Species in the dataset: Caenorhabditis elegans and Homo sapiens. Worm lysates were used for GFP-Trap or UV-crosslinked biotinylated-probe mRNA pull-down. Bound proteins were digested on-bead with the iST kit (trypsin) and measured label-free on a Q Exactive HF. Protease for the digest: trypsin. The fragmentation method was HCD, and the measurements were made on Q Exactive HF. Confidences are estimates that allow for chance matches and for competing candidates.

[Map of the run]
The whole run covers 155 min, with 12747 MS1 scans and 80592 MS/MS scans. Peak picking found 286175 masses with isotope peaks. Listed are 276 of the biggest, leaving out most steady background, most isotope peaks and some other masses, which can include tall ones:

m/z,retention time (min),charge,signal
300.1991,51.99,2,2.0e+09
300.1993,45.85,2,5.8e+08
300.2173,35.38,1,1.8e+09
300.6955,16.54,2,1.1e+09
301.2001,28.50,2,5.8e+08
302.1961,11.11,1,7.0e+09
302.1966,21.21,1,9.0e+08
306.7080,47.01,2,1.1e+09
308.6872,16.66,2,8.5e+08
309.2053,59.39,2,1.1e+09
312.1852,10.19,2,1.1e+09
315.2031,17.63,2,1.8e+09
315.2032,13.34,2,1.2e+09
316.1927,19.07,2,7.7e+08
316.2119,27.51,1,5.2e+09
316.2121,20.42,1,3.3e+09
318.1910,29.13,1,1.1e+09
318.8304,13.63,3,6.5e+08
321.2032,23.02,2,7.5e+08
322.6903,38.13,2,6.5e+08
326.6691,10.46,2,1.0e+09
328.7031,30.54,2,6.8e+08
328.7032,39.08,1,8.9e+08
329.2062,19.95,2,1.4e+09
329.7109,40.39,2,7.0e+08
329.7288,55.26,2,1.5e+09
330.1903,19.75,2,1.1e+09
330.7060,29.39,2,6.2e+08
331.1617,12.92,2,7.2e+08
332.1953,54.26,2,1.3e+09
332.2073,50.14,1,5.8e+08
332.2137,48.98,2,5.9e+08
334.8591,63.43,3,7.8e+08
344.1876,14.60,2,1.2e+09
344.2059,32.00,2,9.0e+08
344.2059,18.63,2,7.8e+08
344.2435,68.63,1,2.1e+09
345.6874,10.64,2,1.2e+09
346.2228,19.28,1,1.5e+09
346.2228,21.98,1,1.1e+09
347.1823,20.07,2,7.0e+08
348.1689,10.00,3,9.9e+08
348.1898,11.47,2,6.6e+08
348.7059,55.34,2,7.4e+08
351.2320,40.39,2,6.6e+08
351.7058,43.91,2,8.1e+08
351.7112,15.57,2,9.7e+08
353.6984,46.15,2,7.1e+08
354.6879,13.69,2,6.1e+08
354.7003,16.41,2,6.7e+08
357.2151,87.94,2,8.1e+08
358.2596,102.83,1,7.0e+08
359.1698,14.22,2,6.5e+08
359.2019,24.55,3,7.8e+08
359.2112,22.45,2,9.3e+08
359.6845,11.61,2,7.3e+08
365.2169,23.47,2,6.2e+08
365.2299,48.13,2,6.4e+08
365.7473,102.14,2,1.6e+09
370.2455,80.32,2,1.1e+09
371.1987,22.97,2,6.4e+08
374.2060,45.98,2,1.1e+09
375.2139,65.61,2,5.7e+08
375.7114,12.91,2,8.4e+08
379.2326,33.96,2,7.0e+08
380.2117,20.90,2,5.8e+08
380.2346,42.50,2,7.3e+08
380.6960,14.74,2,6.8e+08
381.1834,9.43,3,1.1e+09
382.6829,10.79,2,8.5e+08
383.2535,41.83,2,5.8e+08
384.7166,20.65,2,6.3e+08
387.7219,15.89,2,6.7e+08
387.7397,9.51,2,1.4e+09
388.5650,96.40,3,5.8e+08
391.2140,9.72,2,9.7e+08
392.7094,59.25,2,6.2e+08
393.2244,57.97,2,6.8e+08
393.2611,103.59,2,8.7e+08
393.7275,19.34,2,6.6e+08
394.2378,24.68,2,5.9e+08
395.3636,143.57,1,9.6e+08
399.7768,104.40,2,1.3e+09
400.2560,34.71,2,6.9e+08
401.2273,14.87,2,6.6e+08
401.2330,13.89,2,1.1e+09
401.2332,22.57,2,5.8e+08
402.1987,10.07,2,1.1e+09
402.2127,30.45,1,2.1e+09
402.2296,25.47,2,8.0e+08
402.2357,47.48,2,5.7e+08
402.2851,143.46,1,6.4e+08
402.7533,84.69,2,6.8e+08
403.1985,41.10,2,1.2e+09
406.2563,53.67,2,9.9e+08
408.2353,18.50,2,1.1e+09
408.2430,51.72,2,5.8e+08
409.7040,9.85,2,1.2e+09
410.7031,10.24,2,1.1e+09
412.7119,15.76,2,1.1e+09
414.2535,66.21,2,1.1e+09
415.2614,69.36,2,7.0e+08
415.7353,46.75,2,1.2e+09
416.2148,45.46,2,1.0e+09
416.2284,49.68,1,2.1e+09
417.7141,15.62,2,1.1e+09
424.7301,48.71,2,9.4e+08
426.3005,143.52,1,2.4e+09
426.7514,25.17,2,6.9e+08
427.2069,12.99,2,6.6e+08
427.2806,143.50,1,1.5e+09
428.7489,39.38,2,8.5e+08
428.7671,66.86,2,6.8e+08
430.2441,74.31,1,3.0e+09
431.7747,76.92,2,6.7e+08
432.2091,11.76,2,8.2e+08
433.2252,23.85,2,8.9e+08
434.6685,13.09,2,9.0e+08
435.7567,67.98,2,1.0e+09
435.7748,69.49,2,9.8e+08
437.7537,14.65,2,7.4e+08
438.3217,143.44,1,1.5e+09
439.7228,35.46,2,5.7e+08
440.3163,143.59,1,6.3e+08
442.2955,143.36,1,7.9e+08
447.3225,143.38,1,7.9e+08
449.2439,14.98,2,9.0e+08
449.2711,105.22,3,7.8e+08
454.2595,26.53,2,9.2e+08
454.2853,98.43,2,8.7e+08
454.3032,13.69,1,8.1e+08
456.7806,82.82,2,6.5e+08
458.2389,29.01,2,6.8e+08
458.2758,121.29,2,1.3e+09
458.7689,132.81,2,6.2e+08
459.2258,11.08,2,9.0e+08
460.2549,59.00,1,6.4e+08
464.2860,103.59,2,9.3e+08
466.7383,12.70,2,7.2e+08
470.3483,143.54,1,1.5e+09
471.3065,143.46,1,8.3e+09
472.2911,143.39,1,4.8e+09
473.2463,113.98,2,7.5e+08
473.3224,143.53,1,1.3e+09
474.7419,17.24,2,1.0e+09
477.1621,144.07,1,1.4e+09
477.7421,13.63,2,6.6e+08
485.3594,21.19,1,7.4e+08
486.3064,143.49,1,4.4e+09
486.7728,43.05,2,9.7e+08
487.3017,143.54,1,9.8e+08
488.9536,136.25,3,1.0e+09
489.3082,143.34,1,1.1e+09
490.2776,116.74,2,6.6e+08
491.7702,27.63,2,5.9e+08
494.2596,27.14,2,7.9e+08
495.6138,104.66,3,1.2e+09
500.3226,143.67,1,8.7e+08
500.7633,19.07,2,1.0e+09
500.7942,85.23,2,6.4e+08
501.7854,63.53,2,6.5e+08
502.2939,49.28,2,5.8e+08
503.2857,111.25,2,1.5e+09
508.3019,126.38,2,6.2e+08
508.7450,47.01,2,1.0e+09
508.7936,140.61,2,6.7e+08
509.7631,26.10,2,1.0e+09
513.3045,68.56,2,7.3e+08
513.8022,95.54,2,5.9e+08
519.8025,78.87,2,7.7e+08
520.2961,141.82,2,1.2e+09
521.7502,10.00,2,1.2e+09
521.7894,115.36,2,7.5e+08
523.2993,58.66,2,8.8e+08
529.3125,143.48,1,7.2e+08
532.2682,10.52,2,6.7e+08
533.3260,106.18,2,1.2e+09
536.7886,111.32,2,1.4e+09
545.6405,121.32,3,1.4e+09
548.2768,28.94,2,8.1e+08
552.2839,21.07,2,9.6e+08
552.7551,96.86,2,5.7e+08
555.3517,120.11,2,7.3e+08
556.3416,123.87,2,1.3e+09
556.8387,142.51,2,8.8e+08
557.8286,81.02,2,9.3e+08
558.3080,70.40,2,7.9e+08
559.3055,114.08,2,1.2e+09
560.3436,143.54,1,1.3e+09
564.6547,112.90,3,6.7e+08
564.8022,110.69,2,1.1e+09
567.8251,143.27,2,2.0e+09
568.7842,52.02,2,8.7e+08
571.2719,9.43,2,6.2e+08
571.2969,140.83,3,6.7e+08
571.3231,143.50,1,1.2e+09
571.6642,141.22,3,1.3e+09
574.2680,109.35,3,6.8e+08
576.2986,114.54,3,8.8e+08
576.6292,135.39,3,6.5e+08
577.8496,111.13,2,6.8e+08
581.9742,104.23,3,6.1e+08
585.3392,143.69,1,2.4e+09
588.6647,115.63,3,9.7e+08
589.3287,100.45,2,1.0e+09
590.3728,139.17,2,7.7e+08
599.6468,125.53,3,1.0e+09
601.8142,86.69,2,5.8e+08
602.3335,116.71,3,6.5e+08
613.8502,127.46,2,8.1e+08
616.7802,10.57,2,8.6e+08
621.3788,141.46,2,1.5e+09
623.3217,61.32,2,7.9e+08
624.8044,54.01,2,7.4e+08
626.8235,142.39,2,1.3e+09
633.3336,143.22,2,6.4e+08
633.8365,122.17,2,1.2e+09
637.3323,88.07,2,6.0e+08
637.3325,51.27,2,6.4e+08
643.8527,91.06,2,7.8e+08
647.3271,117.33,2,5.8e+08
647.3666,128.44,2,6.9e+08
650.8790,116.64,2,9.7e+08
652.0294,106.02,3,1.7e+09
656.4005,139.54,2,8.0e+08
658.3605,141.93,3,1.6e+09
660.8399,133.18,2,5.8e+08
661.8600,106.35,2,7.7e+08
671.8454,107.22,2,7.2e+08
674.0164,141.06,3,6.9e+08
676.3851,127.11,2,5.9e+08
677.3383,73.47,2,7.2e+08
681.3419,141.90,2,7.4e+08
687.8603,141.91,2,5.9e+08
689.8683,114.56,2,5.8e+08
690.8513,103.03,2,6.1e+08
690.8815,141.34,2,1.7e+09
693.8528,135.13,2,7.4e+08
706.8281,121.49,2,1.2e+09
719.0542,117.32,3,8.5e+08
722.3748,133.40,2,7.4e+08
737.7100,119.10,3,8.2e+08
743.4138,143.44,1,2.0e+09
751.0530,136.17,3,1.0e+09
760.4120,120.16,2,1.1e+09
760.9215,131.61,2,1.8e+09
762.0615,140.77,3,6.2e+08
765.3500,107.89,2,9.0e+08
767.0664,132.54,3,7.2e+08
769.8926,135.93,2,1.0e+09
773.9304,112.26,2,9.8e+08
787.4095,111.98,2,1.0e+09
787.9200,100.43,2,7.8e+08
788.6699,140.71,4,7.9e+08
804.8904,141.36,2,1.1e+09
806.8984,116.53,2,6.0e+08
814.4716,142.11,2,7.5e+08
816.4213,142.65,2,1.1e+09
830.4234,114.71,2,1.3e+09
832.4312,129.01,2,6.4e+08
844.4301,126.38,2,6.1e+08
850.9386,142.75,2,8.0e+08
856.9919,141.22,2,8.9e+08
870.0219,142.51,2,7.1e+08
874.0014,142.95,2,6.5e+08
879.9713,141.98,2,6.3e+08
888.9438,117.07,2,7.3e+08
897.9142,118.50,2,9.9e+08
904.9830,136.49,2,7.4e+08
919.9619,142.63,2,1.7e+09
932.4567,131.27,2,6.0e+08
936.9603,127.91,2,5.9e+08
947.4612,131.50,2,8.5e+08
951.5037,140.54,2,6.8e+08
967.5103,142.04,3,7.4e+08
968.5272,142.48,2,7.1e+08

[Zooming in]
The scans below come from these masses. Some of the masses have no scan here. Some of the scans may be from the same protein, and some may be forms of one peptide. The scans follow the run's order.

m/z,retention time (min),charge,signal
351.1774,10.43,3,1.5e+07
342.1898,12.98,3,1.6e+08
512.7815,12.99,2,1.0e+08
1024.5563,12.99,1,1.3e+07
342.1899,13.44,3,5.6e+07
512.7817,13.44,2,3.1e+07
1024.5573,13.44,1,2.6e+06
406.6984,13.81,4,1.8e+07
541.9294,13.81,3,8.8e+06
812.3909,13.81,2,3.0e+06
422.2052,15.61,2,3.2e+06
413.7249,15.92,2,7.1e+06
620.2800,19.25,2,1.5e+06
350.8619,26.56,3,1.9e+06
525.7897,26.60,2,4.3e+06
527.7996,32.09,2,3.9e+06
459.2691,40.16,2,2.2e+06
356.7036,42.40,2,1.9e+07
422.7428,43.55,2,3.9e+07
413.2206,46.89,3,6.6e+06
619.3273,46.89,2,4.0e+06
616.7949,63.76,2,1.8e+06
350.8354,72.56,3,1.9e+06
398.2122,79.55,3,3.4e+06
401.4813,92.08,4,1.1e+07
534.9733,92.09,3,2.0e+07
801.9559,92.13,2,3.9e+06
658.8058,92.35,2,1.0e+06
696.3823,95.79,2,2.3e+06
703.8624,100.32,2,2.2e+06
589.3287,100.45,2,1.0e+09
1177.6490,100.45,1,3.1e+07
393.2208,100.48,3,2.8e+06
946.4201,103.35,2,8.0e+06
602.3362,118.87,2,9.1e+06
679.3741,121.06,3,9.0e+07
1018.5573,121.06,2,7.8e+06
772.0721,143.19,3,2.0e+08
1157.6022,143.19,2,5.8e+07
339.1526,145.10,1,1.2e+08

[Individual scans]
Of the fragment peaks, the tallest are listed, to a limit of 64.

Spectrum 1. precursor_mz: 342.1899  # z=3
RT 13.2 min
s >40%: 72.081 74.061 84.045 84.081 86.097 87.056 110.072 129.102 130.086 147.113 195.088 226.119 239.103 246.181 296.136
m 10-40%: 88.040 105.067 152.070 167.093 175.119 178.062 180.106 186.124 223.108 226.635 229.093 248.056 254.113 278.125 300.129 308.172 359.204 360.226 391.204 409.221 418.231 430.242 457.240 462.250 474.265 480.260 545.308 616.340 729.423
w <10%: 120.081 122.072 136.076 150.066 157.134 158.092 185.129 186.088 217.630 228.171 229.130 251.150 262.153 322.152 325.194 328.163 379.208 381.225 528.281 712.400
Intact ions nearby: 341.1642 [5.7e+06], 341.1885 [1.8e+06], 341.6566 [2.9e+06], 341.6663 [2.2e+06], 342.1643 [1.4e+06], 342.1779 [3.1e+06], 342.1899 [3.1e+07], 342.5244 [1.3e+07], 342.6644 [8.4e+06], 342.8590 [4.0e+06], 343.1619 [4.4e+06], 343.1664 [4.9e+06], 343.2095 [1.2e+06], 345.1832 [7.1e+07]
Ions assigned:
m/z 147.113: y1+
m/z 74.061: y1++
m/z 246.181: y2+
m/z 360.226: y3+
m/z 474.265: y4+
m/z 545.308: y5+
m/z 616.340: y6+
m/z 729.423: y7+
m/z 462.250: y9++
m/z 296.136: b3+
m/z 409.221: b4+
m/z 480.260: b5+
m/z 129.102: y1-H2O+
m/z 130.086: y1-NH3+
m/z 228.171: y2-H2O+
m/z 457.240: y4-NH3+
m/z 528.281: y5-NH3+
m/z 712.400: y7-NH3+
m/z 278.125: b3-H2O+
m/z 391.204: b4-H2O+
m/z 381.225: a4+
m/z 157.134: LA-CO internal
m/z 158.092: AN-CO internal
m/z 167.093: GH-CO internal
m/z 185.129: LA internal
m/z 186.088: AN internal
m/z 195.088: GH internal
m/z 229.093: NN internal
m/z 251.150: HL internal
m/z 300.129: ANN internal
m/z 308.172: GHL internal
m/z 328.163: NNV internal
m/z 379.208: GHLA internal
m/z 72.081: imm(V)
m/z 84.081: imm(K-NH3)
m/z 86.097: imm(L/I)
m/z 87.056: imm(N)
m/z 110.072: imm(H)
Proposed sequence: TGHLAANNVK, 99%

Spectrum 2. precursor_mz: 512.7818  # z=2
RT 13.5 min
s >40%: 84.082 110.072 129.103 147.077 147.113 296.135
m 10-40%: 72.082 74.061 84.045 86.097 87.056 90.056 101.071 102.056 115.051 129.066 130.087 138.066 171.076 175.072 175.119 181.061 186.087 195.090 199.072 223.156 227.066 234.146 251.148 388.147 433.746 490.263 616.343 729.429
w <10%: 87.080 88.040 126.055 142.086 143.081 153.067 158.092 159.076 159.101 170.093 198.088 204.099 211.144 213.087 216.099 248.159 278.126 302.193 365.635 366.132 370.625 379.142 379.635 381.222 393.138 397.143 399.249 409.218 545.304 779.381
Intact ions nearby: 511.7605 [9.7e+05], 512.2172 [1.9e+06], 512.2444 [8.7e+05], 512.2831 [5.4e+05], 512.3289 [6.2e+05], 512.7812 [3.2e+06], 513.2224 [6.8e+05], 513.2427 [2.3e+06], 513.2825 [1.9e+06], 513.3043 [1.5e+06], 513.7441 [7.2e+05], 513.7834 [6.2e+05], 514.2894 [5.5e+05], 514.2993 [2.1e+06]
The same neutral mass as scan 1, in a different charge state and at about the same time. Recurring here: that scan's b3+, b4+, y1+, y5+, y6+ and y7+.
Ions assigned:
m/z 147.113: y1+
m/z 545.304: y5+
m/z 616.343: y6+
m/z 729.429: y7+
m/z 433.746: y8++
m/z 159.076: b2+
m/z 296.135: b3+
m/z 409.218: b4+
m/z 779.381: b8+
m/z 129.103: y1-H2O+
m/z 130.087: y1-NH3+
m/z 278.126: b3-H2O+
m/z 74.061: a1+
m/z 381.222: a4+
m/z 72.082: imm(V)
m/z 84.082: imm(K-NH3)
m/z 86.097: imm(L/I)
m/z 87.056: imm(N)
m/z 110.072: imm(H)
Proposed sequence: TGHLAANNVK, 99%

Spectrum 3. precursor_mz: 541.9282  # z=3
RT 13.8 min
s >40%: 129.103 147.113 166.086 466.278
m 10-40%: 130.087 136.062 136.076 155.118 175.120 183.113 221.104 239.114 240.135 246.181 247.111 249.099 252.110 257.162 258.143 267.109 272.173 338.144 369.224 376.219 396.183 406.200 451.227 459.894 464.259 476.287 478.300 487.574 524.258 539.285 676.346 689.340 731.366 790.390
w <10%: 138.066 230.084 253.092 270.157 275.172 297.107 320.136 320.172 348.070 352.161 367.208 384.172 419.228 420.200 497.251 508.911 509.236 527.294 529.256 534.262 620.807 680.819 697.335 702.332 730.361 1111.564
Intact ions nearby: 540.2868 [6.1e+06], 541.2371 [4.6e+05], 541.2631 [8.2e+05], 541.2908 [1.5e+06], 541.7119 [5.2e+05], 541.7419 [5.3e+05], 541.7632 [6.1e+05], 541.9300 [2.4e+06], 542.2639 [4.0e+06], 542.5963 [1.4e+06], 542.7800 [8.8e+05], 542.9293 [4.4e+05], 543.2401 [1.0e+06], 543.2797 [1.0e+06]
Ions assigned:
m/z 147.113: y1+
m/z 275.172: y2+
m/z 376.219: y3+
m/z 539.285: y4+
m/z 676.346: y5+
m/z 790.390: y6+
m/z 1111.564: y9+
m/z 620.807: y10++
m/z 689.340: y11++
m/z 459.894: y11+++
m/z 247.111: b2+
m/z 384.172: b3+
m/z 697.335: b6+
m/z 129.103: y1-H2O+
m/z 130.087: y1-NH3+
m/z 257.162: y2-H2O+
m/z 258.143: y2-NH3+
m/z 680.819: y11-NH3++
m/z 183.113: b2-CH4SO+
m/z 320.172: b3-CH4SO+
m/z 320.136: HEA-H2O internal
m/z 338.144: HEA internal
m/z 136.076: imm(Y)
Proposed sequence: VM[Oxidation]HEALHNHYTQK, 99%

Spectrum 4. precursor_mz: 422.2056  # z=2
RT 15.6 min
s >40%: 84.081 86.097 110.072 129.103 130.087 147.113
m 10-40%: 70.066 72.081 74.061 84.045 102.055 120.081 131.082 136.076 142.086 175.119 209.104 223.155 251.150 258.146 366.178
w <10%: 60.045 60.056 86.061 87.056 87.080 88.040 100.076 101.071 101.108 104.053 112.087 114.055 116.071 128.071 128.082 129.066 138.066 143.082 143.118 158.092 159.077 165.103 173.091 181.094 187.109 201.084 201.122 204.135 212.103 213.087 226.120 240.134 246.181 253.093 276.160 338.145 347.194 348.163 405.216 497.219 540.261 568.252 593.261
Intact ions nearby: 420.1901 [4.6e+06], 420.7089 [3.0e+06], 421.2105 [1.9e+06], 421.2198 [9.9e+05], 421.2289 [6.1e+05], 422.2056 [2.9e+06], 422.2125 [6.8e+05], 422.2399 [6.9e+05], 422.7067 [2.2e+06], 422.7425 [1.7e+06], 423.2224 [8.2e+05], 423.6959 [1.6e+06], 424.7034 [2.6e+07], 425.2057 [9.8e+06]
Ions assigned:
m/z 147.113: y1+
m/z 347.194: y3+
m/z 593.261: y5+
m/z 251.150: b2+
m/z 366.178: b3+
m/z 497.219: b4+
m/z 568.252: b5+
m/z 129.103: y1-H2O+
m/z 130.087: y1-NH3+
m/z 258.146: y2-H2O+
m/z 348.163: b3-H2O+
m/z 223.155: a2+
m/z 540.261: a5+
m/z 84.045: imm(E-H2O)
m/z 84.081: imm(K-NH3)
m/z 86.097: imm(L/I)
m/z 88.040: imm(D)
m/z 101.108: imm(K)
m/z 102.055: imm(E)
m/z 104.053: imm(M)
m/z 110.072: imm(H)
Proposed sequence: HLDMAEK, 99%

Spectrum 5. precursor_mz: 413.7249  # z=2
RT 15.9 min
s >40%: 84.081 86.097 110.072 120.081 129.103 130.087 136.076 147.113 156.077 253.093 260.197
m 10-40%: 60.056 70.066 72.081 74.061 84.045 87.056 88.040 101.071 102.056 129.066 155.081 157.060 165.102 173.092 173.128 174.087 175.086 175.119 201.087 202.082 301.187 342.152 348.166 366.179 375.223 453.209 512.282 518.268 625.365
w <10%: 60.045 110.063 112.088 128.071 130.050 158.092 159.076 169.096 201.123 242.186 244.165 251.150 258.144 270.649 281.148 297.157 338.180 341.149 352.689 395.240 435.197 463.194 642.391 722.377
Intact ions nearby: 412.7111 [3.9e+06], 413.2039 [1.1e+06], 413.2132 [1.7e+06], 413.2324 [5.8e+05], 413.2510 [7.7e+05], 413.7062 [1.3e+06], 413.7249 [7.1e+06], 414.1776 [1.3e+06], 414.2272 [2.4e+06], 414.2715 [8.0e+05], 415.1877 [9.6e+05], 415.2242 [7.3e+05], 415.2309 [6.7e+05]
Ions assigned:
m/z 147.113: y1+
m/z 260.197: y2+
m/z 375.223: y3+
m/z 512.282: y4+
m/z 625.365: y5+
m/z 202.082: b2+
m/z 129.103: y1-H2O+
m/z 130.087: y1-NH3+
m/z 242.186: y2-H2O+
m/z 297.157: b3-H2O+
m/z 435.197: b4-NH3+
m/z 87.056: a1+
m/z 174.087: a2+
m/z 338.180: SLH internal
m/z 366.179: LHD internal
m/z 453.209: SLHD internal
m/z 60.045: imm(S)
m/z 84.081: imm(K-NH3)
m/z 86.097: imm(L/I)
m/z 88.040: imm(D)
m/z 110.072: imm(H)
Proposed sequence: NSLHDLK, 99%

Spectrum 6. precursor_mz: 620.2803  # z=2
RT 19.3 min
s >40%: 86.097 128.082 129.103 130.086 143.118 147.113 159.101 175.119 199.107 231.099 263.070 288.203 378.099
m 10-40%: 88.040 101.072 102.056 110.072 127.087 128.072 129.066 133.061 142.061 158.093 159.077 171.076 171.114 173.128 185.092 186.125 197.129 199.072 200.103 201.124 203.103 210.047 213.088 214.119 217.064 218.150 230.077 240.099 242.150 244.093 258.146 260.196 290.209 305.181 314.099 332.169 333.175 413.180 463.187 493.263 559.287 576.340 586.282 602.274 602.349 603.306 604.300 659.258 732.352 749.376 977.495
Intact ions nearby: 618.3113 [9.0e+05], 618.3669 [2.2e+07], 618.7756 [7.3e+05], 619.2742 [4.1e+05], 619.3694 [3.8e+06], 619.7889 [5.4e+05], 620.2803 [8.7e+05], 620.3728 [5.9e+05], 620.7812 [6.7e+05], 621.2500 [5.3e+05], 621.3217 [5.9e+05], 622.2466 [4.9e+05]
Ions assigned:
m/z 147.113: y1+
m/z 218.150: y2+
m/z 305.181: y3+
m/z 493.263: y5+
m/z 749.376: y7+
m/z 977.495: y9+
m/z 263.070: b2+
m/z 378.099: b3+
m/z 129.103: y1-H2O+
m/z 130.086: y1-NH3+
m/z 201.124: y2-NH3+
m/z 603.306: y6-H2O+
m/z 604.300: y6-NH3+
m/z 732.352: y7-NH3+
m/z 199.072: b2-CH4SO+
m/z 314.099: b3-CH4SO+
m/z 86.097: imm(L/I)
m/z 88.040: imm(D)
m/z 101.072: imm(Q)
Proposed sequence: M[Oxidation]DDIQQSTSAK, 99%

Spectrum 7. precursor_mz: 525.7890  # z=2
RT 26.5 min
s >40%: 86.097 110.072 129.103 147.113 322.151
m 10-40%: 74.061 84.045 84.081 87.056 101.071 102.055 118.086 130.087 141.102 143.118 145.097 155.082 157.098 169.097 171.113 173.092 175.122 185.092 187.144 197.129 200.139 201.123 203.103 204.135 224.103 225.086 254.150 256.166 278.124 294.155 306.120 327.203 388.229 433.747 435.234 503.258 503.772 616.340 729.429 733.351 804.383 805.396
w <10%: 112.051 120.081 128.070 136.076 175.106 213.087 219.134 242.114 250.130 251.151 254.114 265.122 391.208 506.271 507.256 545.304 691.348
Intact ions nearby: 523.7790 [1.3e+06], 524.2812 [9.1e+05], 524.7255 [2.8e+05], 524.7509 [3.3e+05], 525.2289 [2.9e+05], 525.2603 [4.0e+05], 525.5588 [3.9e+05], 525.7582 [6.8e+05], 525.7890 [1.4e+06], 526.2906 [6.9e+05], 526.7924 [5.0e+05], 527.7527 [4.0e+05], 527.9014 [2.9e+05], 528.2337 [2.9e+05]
Compared with scan 2, this peptide measures about 26.01 Da heavier. Recurring here: scan 2's y1+, y5+, y6+, y7+ and y8++. Shifted by that mass: scan 2's b2+ to 185.092, b3+ to 322.151, b4+ to 435.234, b8+ to 805.396.
Ions assigned:
m/z 147.113: y1+
m/z 545.304: y5+
m/z 616.340: y6+
m/z 729.429: y7+
m/z 433.747: y8++
m/z 128.070: b1+
m/z 185.092: b2+
m/z 322.151: b3+
m/z 435.234: b4+
m/z 506.271: b5+
m/z 691.348: b7+
m/z 805.396: b8+
m/z 129.103: y1-H2O+
m/z 130.087: y1-NH3+
m/z 157.098: a2+
m/z 294.155: a3+
m/z 251.151: HL internal
m/z 256.166: LAA internal
m/z 74.061: imm(T)
m/z 84.081: imm(K-NH3)
m/z 86.097: imm(L/I)
m/z 87.056: imm(N)
m/z 110.072: imm(H)
Proposed sequence: [Delta:H(2)C(2)]-TGHLAANNVK, 85%

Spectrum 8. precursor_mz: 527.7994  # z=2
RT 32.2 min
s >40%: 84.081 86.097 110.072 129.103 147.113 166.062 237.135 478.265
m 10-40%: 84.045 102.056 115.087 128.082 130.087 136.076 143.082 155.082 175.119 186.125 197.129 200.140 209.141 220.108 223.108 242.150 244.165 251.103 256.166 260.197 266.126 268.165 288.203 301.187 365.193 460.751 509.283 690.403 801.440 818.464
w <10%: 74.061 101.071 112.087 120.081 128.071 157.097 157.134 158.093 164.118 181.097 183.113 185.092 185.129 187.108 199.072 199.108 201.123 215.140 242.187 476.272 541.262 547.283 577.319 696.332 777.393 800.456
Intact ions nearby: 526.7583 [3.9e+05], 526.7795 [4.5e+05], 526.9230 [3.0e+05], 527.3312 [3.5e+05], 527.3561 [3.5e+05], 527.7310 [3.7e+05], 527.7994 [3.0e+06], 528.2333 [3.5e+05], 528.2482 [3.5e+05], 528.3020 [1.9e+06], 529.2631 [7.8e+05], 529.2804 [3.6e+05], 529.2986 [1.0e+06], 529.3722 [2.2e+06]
Ions assigned:
m/z 147.113: y1+
m/z 260.197: y2+
m/z 476.272: y4+
m/z 577.319: y5+
m/z 690.403: y6+
m/z 818.464: y7+
m/z 478.265: y8++
m/z 237.135: b2+
m/z 365.193: b3+
m/z 129.103: y1-H2O+
m/z 130.087: y1-NH3+
m/z 242.187: y2-H2O+
m/z 800.456: y7-H2O+
m/z 801.440: y7-NH3+
m/z 777.393: b7-H2O+
m/z 209.141: a2+
m/z 197.129: LT-H2O internal
m/z 215.140: LT internal
m/z 242.150: QL internal
m/z 266.126: HQ internal
m/z 74.061: imm(T)
m/z 84.045: imm(E-H2O)
m/z 84.081: imm(K-NH3)
m/z 86.097: imm(L/I)
m/z 101.071: imm(Q)
m/z 102.056: imm(E)
m/z 110.072: imm(H)
Proposed sequence: VHQLTSEIK, 99%

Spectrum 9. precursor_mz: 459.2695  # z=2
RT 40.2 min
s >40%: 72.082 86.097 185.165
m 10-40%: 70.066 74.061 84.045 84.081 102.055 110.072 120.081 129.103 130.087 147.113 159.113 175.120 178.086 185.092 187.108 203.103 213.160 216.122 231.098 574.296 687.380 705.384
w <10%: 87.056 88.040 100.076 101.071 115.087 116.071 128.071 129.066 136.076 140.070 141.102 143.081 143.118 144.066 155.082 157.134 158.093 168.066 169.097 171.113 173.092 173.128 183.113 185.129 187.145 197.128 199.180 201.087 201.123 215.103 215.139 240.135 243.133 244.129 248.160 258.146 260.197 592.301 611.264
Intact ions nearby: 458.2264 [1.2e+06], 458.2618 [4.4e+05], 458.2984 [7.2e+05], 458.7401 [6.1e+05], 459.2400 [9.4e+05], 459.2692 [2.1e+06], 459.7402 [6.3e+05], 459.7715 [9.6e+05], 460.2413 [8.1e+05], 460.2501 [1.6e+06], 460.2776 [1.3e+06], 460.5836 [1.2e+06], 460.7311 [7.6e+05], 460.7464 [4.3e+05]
Ions assigned:
m/z 147.113: y1+
m/z 248.160: y2+
m/z 592.301: y5+
m/z 705.384: y6+
m/z 213.160: b2+
m/z 129.103: y1-H2O+
m/z 130.087: y1-NH3+
m/z 687.380: y6-H2O+
m/z 185.165: a2+
m/z 72.082: imm(V)
m/z 74.061: imm(T)
m/z 84.045: imm(E-H2O)
m/z 84.081: imm(K-NH3)
m/z 86.097: imm(L/I)
m/z 87.056: imm(N)
m/z 102.055: imm(E)
Proposed sequence: LVIENTTK, 55%

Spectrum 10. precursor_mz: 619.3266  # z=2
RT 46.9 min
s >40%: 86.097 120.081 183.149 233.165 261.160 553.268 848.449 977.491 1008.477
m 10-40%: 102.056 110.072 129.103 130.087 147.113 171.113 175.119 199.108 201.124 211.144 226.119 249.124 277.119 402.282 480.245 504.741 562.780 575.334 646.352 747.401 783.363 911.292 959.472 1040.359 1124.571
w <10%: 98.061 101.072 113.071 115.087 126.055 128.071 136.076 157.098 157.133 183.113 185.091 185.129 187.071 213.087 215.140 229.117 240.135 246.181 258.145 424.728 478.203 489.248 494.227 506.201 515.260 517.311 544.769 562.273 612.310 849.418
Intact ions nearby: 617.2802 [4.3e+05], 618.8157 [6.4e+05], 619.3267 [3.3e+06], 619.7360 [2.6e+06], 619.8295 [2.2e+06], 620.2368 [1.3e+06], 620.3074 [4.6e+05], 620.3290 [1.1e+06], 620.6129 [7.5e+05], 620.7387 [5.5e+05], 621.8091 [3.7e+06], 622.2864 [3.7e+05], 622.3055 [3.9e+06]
Ions assigned:
m/z 147.113: y1+
m/z 246.181: y2+
m/z 402.282: y3+
m/z 517.311: y4+
m/z 646.352: y5+
m/z 747.401: y6+
m/z 848.449: y7+
m/z 424.728: y7++
m/z 977.491: y8+
m/z 489.248: y8++
m/z 562.780: y9++
m/z 261.160: b2+
m/z 129.103: y1-H2O+
m/z 130.087: y1-NH3+
m/z 959.472: y8-H2O+
m/z 480.245: y8-H2O++
m/z 233.165: a2+
m/z 249.124: FE-CO internal
m/z 277.119: FE internal
m/z 86.097: imm(L/I)
m/z 102.056: imm(E)
m/z 120.081: imm(F)
Proposed sequence: LFETTEDRVK, 99%

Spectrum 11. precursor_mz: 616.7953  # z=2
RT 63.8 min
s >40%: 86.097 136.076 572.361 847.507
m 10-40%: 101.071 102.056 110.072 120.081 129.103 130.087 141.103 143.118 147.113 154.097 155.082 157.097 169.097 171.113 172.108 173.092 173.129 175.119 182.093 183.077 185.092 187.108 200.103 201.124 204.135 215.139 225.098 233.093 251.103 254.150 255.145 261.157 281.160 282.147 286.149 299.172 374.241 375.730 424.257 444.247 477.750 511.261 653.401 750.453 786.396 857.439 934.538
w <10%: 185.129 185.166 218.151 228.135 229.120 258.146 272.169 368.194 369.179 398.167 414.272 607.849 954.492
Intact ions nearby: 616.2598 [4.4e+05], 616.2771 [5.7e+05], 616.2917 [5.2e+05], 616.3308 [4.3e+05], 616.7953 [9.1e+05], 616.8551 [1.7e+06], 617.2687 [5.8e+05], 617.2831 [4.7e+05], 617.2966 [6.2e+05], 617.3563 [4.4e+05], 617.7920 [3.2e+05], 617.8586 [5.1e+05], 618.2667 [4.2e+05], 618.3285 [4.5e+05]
Ions assigned:
m/z 147.113: y1+
m/z 444.247: y4+
m/z 786.396: y7+
m/z 857.439: y8+
m/z 954.492: y9+
m/z 477.750: y9++
m/z 129.103: y1-H2O+
m/z 130.087: y1-NH3+
m/z 258.146: y2-H2O+
m/z 251.103: a2+
m/z 398.167: DPAN internal
m/z 86.097: imm(L/I)
m/z 102.056: imm(E)
m/z 136.076: imm(Y)
Proposed sequence: YDPANDLPAEK, 99%
Another precursor seems to contribute: QAVSPPPAAGPIK/2 at m/z 616.86, with b2+ 200.103, b3+ 299.172, y4+ 414.272, y7+ 653.401, y8+ 750.453, y9+ 847.507, y10+ 934.538

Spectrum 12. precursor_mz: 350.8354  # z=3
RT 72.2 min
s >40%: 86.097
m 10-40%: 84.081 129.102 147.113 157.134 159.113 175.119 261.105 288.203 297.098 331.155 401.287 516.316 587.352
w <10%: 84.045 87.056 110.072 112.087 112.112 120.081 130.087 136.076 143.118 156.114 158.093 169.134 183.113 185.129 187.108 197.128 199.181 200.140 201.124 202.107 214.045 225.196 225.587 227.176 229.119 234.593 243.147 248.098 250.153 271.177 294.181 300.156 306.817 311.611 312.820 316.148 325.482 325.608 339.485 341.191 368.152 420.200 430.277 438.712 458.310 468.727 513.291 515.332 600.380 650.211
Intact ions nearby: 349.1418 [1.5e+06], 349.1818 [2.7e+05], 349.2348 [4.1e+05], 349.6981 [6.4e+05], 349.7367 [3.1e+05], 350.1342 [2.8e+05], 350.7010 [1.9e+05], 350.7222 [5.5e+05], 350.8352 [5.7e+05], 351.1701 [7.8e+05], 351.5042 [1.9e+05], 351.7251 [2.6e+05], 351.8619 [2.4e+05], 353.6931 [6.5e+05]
Ions assigned:
m/z 175.119: y1+
m/z 288.203: y2+
m/z 401.287: y3+
m/z 458.310: y4+
m/z 420.200: y7++
m/z 468.727: y8++
m/z 312.820: y8+++
m/z 650.211: b6+
m/z 158.093: y1-NH3+
m/z 271.177: y2-NH3+
m/z 87.056: a1+
m/z 86.097: imm(L/I)
m/z 112.087: imm(R-NH3)
Proposed sequence: NPVEDGILR plus a calcium ion in place of two protons (+37.947 Da), site not determined, 90%

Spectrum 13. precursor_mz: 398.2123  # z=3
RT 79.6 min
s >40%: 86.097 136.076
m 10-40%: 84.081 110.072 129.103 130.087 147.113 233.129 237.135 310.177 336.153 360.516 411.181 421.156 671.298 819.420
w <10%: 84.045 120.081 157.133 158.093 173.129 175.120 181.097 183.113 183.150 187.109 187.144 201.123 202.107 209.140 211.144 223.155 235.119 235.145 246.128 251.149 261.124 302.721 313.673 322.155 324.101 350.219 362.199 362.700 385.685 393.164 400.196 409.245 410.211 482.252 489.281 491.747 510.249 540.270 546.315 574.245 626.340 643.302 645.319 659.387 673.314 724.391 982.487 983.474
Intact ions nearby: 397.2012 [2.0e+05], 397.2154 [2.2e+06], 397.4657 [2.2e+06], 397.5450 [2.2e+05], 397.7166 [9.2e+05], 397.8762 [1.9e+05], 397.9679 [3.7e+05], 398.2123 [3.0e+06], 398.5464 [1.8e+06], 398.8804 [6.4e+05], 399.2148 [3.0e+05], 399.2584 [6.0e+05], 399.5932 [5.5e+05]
Ions assigned:
m/z 147.113: y1+
m/z 310.177: y2+
m/z 409.245: y3+
m/z 659.387: y5+
m/z 819.420: y6+
m/z 410.211: y6++
m/z 982.487: y7+
m/z 491.747: y7++
m/z 540.270: y8++
m/z 360.516: y8+++
m/z 211.144: b2+
m/z 129.103: y1-H2O+
m/z 130.087: y1-NH3+
m/z 183.150: a2+
m/z 209.140: HV-CO internal
m/z 223.155: IH-CO internal
m/z 233.129: PY-CO internal
m/z 237.135: HV internal
m/z 251.149: IH internal
m/z 261.124: PY internal
m/z 324.101: YC[Carbamidomethyl] internal
m/z 350.219: IHV internal
m/z 400.196: HVY internal
m/z 411.181: C[Carbamidomethyl]IH internal
m/z 421.156: PYC[Carbamidomethyl] internal
m/z 510.249: C[Carbamidomethyl]IHV internal
m/z 574.245: YC[Carbamidomethyl]IH internal
m/z 671.298: PYC[Carbamidomethyl]IH internal
m/z 84.081: imm(K-NH3)
m/z 86.097: imm(L/I)
m/z 110.072: imm(H)
m/z 136.076: imm(Y)
Proposed sequence: LPYC[Carbamidomethyl]IHVYK, 99%

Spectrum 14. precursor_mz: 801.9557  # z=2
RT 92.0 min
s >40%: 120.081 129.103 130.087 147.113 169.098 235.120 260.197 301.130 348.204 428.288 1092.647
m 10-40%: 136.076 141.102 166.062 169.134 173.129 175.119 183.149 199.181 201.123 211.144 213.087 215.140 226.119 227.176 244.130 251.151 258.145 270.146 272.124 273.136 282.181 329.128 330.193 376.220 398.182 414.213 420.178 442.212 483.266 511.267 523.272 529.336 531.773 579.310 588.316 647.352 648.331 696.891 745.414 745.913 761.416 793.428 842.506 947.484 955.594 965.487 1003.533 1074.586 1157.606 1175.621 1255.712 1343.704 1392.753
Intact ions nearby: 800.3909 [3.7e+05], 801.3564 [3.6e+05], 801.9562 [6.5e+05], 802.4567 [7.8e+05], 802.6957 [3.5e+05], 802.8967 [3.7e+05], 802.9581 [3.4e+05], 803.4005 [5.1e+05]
Ions assigned:
m/z 147.113: y1+
m/z 260.197: y2+
m/z 428.288: y4+
m/z 529.336: y5+
m/z 842.506: y8+
m/z 955.594: y9+
m/z 1092.647: y10+
m/z 1255.712: y11+
m/z 1392.753: y12+
m/z 696.891: y12++
m/z 745.414: y13++
m/z 211.144: b2+
m/z 348.204: b3+
m/z 511.267: b4+
m/z 648.331: b5+
m/z 761.416: b6+
m/z 1003.533: b8+
m/z 1074.586: b9+
m/z 1175.621: b10+
m/z 588.316: b10++
m/z 1343.704: b12+
m/z 129.103: y1-H2O+
m/z 130.087: y1-NH3+
m/z 330.193: b3-H2O+
m/z 1157.606: b10-H2O+
m/z 579.310: b10-H2O++
m/z 183.149: a2+
m/z 793.428: prec-NH3++
m/z 141.102: PA-CO internal
m/z 169.098: PA internal
m/z 199.181: LL-CO internal
m/z 227.176: LL internal
m/z 235.120: PH internal
m/z 251.151: HL internal
m/z 270.146: ATP internal
m/z 273.136: HY-CO internal
m/z 282.181: PAI internal
m/z 301.130: HY internal
m/z 398.182: PHY internal
m/z 414.213: YHL internal
m/z 136.076: imm(Y)
m/z 745.913: y13++ isotope
Proposed sequence: IPHYHLLEATPAIK, 99%

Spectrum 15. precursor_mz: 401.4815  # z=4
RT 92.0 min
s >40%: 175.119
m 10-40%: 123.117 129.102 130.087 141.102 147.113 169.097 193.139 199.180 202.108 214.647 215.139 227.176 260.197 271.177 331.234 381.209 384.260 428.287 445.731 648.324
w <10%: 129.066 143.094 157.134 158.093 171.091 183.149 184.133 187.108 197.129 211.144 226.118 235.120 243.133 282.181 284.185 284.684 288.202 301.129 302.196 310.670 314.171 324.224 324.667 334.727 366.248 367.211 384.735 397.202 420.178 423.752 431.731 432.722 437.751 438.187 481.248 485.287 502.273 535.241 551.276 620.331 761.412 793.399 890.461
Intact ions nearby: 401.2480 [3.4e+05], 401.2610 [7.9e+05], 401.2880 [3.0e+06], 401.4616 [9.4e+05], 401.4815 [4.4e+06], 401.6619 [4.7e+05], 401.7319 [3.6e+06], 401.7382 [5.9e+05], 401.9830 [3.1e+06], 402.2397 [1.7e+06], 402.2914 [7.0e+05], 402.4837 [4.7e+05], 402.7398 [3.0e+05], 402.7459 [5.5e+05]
The same neutral mass as scan 14, at another charge and at about the same time. Recurring here: that scan's b2+, b5+, b6+, y1+, y2+ and y4+.
Ions assigned:
m/z 147.113: y1+
m/z 260.197: y2+
m/z 331.234: y3+
m/z 428.287: y4+
m/z 214.647: y4++
m/z 211.144: b2+
m/z 648.324: b5+
m/z 324.667: b5++
m/z 761.412: b6+
m/z 381.209: b6++
m/z 437.751: b7++
m/z 502.273: b8++
m/z 129.102: y1-H2O+
m/z 130.087: y1-NH3+
m/z 183.149: a2+
m/z 620.331: a5+
m/z 282.181: PAI internal
m/z 314.171: LEA internal
m/z 438.187: HYH internal
m/z 535.241: PHYH internal
m/z 551.276: HYHL internal
Proposed sequence: IPHYHLLEATPAIK, 99%

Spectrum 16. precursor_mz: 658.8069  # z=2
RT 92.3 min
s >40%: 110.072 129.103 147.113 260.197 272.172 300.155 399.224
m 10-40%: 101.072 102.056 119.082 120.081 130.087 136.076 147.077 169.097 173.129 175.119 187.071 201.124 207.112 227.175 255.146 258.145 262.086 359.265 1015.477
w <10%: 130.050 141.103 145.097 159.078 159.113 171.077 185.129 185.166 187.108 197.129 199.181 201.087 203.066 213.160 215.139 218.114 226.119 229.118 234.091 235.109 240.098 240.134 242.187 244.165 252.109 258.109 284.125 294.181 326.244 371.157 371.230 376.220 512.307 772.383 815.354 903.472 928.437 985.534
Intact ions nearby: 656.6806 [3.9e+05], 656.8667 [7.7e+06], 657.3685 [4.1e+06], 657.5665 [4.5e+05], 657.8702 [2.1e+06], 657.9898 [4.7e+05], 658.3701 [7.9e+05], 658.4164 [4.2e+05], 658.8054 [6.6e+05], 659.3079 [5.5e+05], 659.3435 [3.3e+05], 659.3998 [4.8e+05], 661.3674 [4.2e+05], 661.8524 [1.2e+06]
Ions assigned:
m/z 147.113: y1+
m/z 294.181: y2+
m/z 815.354: y6+
m/z 928.437: y7+
m/z 1015.477: y8+
m/z 203.066: b2+
m/z 129.103: y1-H2O+
m/z 130.087: y1-NH3+
m/z 284.125: b3-H2O+
m/z 371.157: b4-H2O+
m/z 102.056: imm(E)
m/z 120.081: imm(F)
m/z 136.076: imm(Y)
Proposed sequence: DSVSLYNDEFK, 99%

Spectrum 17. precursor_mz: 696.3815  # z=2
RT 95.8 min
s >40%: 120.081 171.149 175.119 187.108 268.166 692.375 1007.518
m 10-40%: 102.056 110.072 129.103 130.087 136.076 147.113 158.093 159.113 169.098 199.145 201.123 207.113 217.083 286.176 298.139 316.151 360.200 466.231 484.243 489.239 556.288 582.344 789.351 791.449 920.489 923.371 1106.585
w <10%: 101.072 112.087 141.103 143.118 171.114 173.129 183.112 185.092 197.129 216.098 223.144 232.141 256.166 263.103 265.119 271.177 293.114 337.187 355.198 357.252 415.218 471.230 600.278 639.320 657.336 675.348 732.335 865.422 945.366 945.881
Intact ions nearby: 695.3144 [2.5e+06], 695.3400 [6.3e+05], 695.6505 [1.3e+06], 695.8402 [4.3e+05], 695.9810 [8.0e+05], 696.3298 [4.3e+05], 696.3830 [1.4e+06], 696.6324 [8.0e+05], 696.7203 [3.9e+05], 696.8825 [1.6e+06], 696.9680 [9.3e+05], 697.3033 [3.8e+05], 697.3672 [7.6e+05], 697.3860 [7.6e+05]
Ions assigned:
m/z 175.119: y1+
m/z 692.375: y5+
m/z 791.449: y6+
m/z 920.489: y7+
m/z 1007.518: y8+
m/z 1106.585: y9+
m/z 187.108: b2+
m/z 286.176: b3+
m/z 158.093: y1-NH3+
m/z 675.348: y5-NH3+
m/z 169.098: b2-H2O+
m/z 268.166: b3-H2O+
m/z 159.113: a2+
m/z 171.149: VV-CO internal
m/z 197.129: VP internal
m/z 199.145: VV internal
m/z 217.083: SE internal
m/z 298.139: VSE-H2O internal
m/z 316.151: VSE internal
m/z 415.218: VVSE internal
m/z 102.056: imm(E)
m/z 112.087: imm(R-NH3)
m/z 120.081: imm(F)
Proposed sequence: VSVVSEVPFSK[Carboxymethyl]R, 70%

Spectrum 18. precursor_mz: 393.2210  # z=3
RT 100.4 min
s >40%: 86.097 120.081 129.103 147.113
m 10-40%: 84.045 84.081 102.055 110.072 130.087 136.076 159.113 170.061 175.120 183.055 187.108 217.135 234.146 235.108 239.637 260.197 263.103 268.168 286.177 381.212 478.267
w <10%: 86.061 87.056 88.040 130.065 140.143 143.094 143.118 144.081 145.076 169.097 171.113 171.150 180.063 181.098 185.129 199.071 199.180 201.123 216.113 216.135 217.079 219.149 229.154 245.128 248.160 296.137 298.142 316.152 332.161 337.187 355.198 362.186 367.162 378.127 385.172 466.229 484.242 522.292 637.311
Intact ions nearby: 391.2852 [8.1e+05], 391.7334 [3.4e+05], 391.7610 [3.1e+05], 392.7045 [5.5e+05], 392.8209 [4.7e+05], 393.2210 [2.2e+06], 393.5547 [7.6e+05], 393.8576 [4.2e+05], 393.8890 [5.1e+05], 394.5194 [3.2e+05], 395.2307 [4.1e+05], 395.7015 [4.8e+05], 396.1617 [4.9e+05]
Ions assigned:
m/z 147.113: y1+
m/z 234.146: y2+
m/z 381.212: y3+
m/z 478.267: y4+
m/z 239.637: y4++
m/z 187.108: b2+
m/z 286.177: b3+
m/z 129.103: y1-H2O+
m/z 130.087: y1-NH3+
m/z 216.135: y2-H2O+
m/z 169.097: b2-H2O+
m/z 268.168: b3-H2O+
m/z 159.113: a2+
m/z 298.142: VSE-H2O internal
m/z 316.152: VSE internal
m/z 332.161: PFS internal
m/z 84.045: imm(E-H2O)
m/z 84.081: imm(K-NH3)
m/z 102.055: imm(E)
m/z 120.081: imm(F)
Proposed sequence: VSVVSEVPFSK, 99%

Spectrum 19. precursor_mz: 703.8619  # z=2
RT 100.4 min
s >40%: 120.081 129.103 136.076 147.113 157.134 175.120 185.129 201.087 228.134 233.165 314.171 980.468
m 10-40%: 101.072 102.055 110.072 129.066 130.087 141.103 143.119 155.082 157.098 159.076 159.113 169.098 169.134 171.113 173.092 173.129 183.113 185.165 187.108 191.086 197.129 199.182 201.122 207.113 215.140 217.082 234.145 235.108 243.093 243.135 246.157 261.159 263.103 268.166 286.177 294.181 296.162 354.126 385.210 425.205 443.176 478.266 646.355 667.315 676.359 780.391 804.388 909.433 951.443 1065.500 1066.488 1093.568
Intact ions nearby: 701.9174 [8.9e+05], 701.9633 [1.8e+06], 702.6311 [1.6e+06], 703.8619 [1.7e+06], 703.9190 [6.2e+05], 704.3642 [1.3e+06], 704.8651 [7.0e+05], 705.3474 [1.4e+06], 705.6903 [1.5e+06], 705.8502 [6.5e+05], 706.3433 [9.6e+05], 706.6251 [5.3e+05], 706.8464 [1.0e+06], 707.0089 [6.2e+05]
Ions assigned:
m/z 147.113: y1+
m/z 425.205: y3+
m/z 667.315: y5+
m/z 780.391: y6+
m/z 909.433: y7+
m/z 980.468: y8+
m/z 1093.568: y9+
m/z 185.129: b2+
m/z 314.171: b3+
m/z 129.103: y1-H2O+
m/z 130.087: y1-NH3+
m/z 296.162: b3-H2O+
m/z 157.134: a2+
m/z 286.177: a3+
m/z 385.210: AELA internal
m/z 101.072: imm(Q)
m/z 102.055: imm(E)
m/z 136.076: imm(Y)
Proposed sequence: IAELAELNQYDK, 99%

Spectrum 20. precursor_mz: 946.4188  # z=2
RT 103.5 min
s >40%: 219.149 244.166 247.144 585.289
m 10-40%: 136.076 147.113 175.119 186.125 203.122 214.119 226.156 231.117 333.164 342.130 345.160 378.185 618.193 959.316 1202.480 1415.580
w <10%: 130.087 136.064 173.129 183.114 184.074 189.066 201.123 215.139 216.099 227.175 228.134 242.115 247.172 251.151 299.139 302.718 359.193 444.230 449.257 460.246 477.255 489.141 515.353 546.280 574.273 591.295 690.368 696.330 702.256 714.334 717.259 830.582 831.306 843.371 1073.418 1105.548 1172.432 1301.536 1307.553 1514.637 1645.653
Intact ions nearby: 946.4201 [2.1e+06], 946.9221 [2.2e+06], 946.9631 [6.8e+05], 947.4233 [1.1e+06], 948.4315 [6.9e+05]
Ions assigned:
m/z 147.113: y1+
m/z 244.166: y2+
m/z 359.193: y3+
m/z 585.289: y5+
m/z 714.334: y6+
m/z 843.371: y7+
m/z 1073.418: y9+
m/z 1202.480: y10+
m/z 1301.536: y11+
m/z 1415.580: y12+
m/z 1514.637: y13+
m/z 247.144: b2+
m/z 378.185: b3+
m/z 477.255: b4+
m/z 591.295: b5+
m/z 690.368: b6+
m/z 1307.553: b11+
m/z 130.087: y1-NH3+
m/z 226.156: y2-H2O+
m/z 696.330: y6-H2O+
m/z 574.273: b5-NH3+
m/z 219.149: a2+
m/z 449.257: a4+
m/z 186.125: VN-CO internal
m/z 203.122: VM-CO internal
m/z 214.119: VN internal
m/z 231.117: VM internal
m/z 342.130: PED internal
m/z 345.160: MVN internal
m/z 444.230: VMVN internal
Proposed sequence: FVMVNVEDDEEPEDPK, 99%

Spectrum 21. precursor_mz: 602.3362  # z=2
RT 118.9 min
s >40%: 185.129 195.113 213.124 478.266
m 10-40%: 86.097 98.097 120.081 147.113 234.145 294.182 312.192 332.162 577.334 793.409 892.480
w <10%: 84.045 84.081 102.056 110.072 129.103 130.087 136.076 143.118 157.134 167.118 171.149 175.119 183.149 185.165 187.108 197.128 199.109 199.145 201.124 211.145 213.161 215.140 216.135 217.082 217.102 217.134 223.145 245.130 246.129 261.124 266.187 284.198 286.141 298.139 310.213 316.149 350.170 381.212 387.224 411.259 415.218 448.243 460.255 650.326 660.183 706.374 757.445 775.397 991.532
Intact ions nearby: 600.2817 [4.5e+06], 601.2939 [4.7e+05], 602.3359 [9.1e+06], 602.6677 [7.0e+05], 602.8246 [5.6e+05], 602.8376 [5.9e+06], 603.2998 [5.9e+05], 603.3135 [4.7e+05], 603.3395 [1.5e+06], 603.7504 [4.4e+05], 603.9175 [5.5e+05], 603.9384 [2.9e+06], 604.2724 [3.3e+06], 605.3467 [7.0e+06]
Relative to scan 18, the neutral mass is about 26.02 Da heavier. The peaks in common include that scan's y1+, y2+, y3+ and y4+. Shifted by that mass: scan 18's b2+ to 213.124, b3+ to 312.192.
Ions assigned:
m/z 147.113: y1+
m/z 234.145: y2+
m/z 381.212: y3+
m/z 478.266: y4+
m/z 577.334: y5+
m/z 706.374: y6+
m/z 793.409: y7+
m/z 892.480: y8+
m/z 213.124: b2+
m/z 312.192: b3+
m/z 411.259: b4+
m/z 129.103: y1-H2O+
m/z 130.087: y1-NH3+
m/z 216.135: y2-H2O+
m/z 460.255: y4-H2O+
m/z 775.397: y7-H2O+
m/z 195.113: b2-H2O+
m/z 294.182: b3-H2O+
m/z 98.097: a1+
m/z 185.129: a2+
m/z 284.198: a3+
m/z 171.149: VV-CO internal
m/z 187.108: SV internal
m/z 197.128: VP internal
m/z 199.145: VV internal
m/z 217.082: SE internal
m/z 217.134: PF-CO internal
m/z 245.130: PF internal
m/z 298.139: VSE-H2O internal
m/z 316.149: VSE internal
m/z 332.162: PFS internal
m/z 415.218: VVSE internal
m/z 84.045: imm(E-H2O)
m/z 84.081: imm(K-NH3)
m/z 102.056: imm(E)
m/z 120.081: imm(F)
Proposed sequence: [Delta:H(2)C(2)]-VSVVSEVPFSK, 90%

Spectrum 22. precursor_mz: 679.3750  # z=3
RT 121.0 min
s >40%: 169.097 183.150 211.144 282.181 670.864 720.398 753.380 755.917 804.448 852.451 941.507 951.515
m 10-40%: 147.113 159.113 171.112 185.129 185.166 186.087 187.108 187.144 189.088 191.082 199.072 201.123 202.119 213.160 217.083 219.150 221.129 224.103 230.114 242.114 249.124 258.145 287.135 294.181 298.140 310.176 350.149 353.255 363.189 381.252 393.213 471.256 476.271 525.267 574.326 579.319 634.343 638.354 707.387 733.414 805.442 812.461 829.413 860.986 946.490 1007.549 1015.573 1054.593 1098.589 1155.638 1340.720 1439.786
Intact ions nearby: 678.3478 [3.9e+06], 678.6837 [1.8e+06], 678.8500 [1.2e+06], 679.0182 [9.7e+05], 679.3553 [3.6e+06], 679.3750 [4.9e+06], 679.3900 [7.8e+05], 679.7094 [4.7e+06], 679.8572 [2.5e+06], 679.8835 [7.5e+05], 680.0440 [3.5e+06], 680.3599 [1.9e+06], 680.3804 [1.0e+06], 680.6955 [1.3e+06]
Ions assigned:
m/z 147.113: y1+
m/z 363.189: y3+
m/z 476.271: y4+
m/z 634.343: y6+
m/z 733.414: y7+
m/z 804.448: y8+
m/z 941.507: y9+
m/z 471.256: y9++
m/z 1054.593: y10+
m/z 1155.638: y11+
m/z 1340.720: y13+
m/z 670.864: y13++
m/z 1439.786: y14+
m/z 720.398: y14++
m/z 755.917: y15++
m/z 812.461: y16++
m/z 860.986: y17++
m/z 574.326: y17+++
m/z 187.108: b2+
m/z 258.145: y2-H2O+
m/z 169.097: b2-H2O+
m/z 298.140: b3-H2O+
m/z 579.319: b6-H2O+
m/z 159.113: a2+
m/z 171.112: AV internal
m/z 183.150: PL-CO internal
m/z 185.129: LA internal
m/z 186.087: GQ internal
m/z 189.088: SE-CO internal
m/z 199.072: SE-H2O internal
m/z 201.123: LS internal
m/z 202.119: QT-CO internal
m/z 211.144: PL internal
m/z 217.083: SE internal
m/z 230.114: QT internal
m/z 282.181: PLA internal
m/z 287.135: GQT internal
m/z 381.252: PLAV internal
Proposed sequence: VSEPLAVGQTIHAVGTLSEK, 99%

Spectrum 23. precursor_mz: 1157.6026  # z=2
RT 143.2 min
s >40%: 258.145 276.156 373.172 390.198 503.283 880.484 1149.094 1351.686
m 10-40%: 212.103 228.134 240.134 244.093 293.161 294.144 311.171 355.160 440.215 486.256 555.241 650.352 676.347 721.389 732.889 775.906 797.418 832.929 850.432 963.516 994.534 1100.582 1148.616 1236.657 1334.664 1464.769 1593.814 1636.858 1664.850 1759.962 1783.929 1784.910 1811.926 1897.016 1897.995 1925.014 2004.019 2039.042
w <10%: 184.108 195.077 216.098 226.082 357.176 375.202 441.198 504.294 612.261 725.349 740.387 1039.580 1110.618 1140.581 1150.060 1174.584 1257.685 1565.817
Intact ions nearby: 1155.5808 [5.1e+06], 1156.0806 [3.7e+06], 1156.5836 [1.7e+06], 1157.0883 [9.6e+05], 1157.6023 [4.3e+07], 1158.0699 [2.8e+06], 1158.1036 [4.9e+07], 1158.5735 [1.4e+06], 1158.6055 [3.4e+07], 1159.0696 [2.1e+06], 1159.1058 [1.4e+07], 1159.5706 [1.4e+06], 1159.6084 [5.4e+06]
Ions assigned:
m/z 276.156: y2+
m/z 390.198: y3+
m/z 503.283: y4+
m/z 650.352: y5+
m/z 721.389: y6+
m/z 850.432: y7+
m/z 963.516: y8+
m/z 1759.962: y15+
m/z 880.484: y15++
m/z 2004.019: y17+
m/z 1100.582: y19++
m/z 212.103: b2+
m/z 311.171: b3+
m/z 440.215: b4+
m/z 555.241: b5+
m/z 612.261: b6+
m/z 725.349: b7+
m/z 994.534: b9+
m/z 1236.657: b11+
m/z 1351.686: b12+
m/z 676.347: b12++
m/z 1464.769: b13+
m/z 732.889: b13++
m/z 1593.814: b14+
m/z 797.418: b14++
m/z 1664.850: b15+
m/z 832.929: b15++
m/z 1811.926: b16+
m/z 1925.014: b17+
m/z 2039.042: b18+
m/z 258.145: y2-H2O+
m/z 373.172: y3-NH3+
m/z 486.256: y4-NH3+
m/z 195.077: b2-NH3+
m/z 293.161: b3-H2O+
m/z 294.144: b3-NH3+
m/z 1334.664: b12-NH3+
m/z 184.108: a2+
m/z 1565.817: a14+
m/z 1636.858: a15+
m/z 1783.929: a16+
m/z 1897.016: a17+
m/z 1149.094: prec-NH3++
m/z 216.098: NE-CO internal
m/z 226.082: NE-H2O internal
m/z 228.134: LN internal
m/z 244.093: NE internal
m/z 357.176: LNE internal
m/z 375.202: FLN internal
m/z 441.198: PVED internal
Proposed sequence: NPVEDGILRIEDLEAFLNEK, 99%

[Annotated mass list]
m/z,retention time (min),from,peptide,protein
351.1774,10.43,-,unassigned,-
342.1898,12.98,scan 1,TGHLAANNVK,rpl-22
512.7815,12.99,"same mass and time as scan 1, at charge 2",TGHLAANNVK,rpl-22
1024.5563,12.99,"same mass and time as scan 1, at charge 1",TGHLAANNVK,rpl-22
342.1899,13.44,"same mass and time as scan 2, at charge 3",TGHLAANNVK,rpl-22
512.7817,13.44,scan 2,TGHLAANNVK,rpl-22
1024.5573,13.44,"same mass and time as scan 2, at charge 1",TGHLAANNVK,rpl-22
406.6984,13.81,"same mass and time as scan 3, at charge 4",VM[Oxidation]HEALHNHYTQK,-
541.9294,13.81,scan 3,VM[Oxidation]HEALHNHYTQK,-
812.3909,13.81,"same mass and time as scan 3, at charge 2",VM[Oxidation]HEALHNHYTQK,-
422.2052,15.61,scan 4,HLDMAEK,mans-3
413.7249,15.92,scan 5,NSLHDLK,lron-8
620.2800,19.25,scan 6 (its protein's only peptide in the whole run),M[Oxidation]DDIQQSTSAK,sna-2 (rests on one peptide)
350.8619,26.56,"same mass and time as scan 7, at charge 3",[Delta:H(2)C(2)]-TGHLAANNVK,rpl-22
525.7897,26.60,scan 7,[Delta:H(2)C(2)]-TGHLAANNVK,rpl-22
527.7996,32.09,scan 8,VHQLTSEIK,mrpl-32
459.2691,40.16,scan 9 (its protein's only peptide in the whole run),LVIENTTK (uncertain),"pno-1, if the peptide is right (rests on one peptide)"
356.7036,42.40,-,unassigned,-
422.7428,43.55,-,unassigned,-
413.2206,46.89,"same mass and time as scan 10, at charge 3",LFETTEDRVK,fat-2
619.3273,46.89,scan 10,LFETTEDRVK,fat-2
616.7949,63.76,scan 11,YDPANDLPAEK,ctg-2
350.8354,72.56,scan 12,NPVEDGILR with a calcium ion in place of two protons (+37.947 Da); the site is not settled,rpl-22
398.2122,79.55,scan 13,LPYC[Carbamidomethyl]IHVYK,Large ribosomal subunit protein uL14m (Q20430)
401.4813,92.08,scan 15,IPHYHLLEATPAIK,fat-2
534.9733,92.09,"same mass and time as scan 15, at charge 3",IPHYHLLEATPAIK,fat-2
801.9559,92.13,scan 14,IPHYHLLEATPAIK,fat-2
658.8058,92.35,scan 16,DSVSLYNDEFK,pri-2
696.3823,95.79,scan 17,VSVVSEVPFSK[Carboxymethyl]R (uncertain),"rpl-22, if the peptide is right"
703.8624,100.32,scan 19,IAELAELNQYDK,pri-2
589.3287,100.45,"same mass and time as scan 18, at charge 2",VSVVSEVPFSK,rpl-22
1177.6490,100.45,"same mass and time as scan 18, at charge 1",VSVVSEVPFSK,rpl-22
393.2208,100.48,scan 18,VSVVSEVPFSK,rpl-22
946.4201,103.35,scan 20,FVMVNVEDDEEPEDPK,txdc-12.2
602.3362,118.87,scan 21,[Delta:H(2)C(2)]-VSVVSEVPFSK,rpl-22
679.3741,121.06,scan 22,VSEPLAVGQTIHAVGTLSEK,lec-5
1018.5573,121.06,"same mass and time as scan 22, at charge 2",VSEPLAVGQTIHAVGTLSEK,lec-5
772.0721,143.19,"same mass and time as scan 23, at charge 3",NPVEDGILRIEDLEAFLNEK,rpl-22
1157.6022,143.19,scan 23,NPVEDGILRIEDLEAFLNEK,rpl-22
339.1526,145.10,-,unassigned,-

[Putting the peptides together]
- Scans 1, 2, 7, 12, 18, 21 and 23: 4 peptides of Large ribosomal subunit protein eL22 (rpl-22, P52819). These scans cover residues 29-48, 55-64 and 72-82 of its 130 residues. Scan 17 may belong here too.
- Scans 10, 14 and 15: 2 peptides of Delta(12) fatty acid desaturase fat-2 (fat-2, G5EGA5). These scans cover residues 195-204 and 305-318 of its 376 residues.
- Scans 16 and 19: 2 peptides of DNA primase large subunit (pri-2, O02334). These scans cover residues 76-86 and 433-444 of its 503 residues.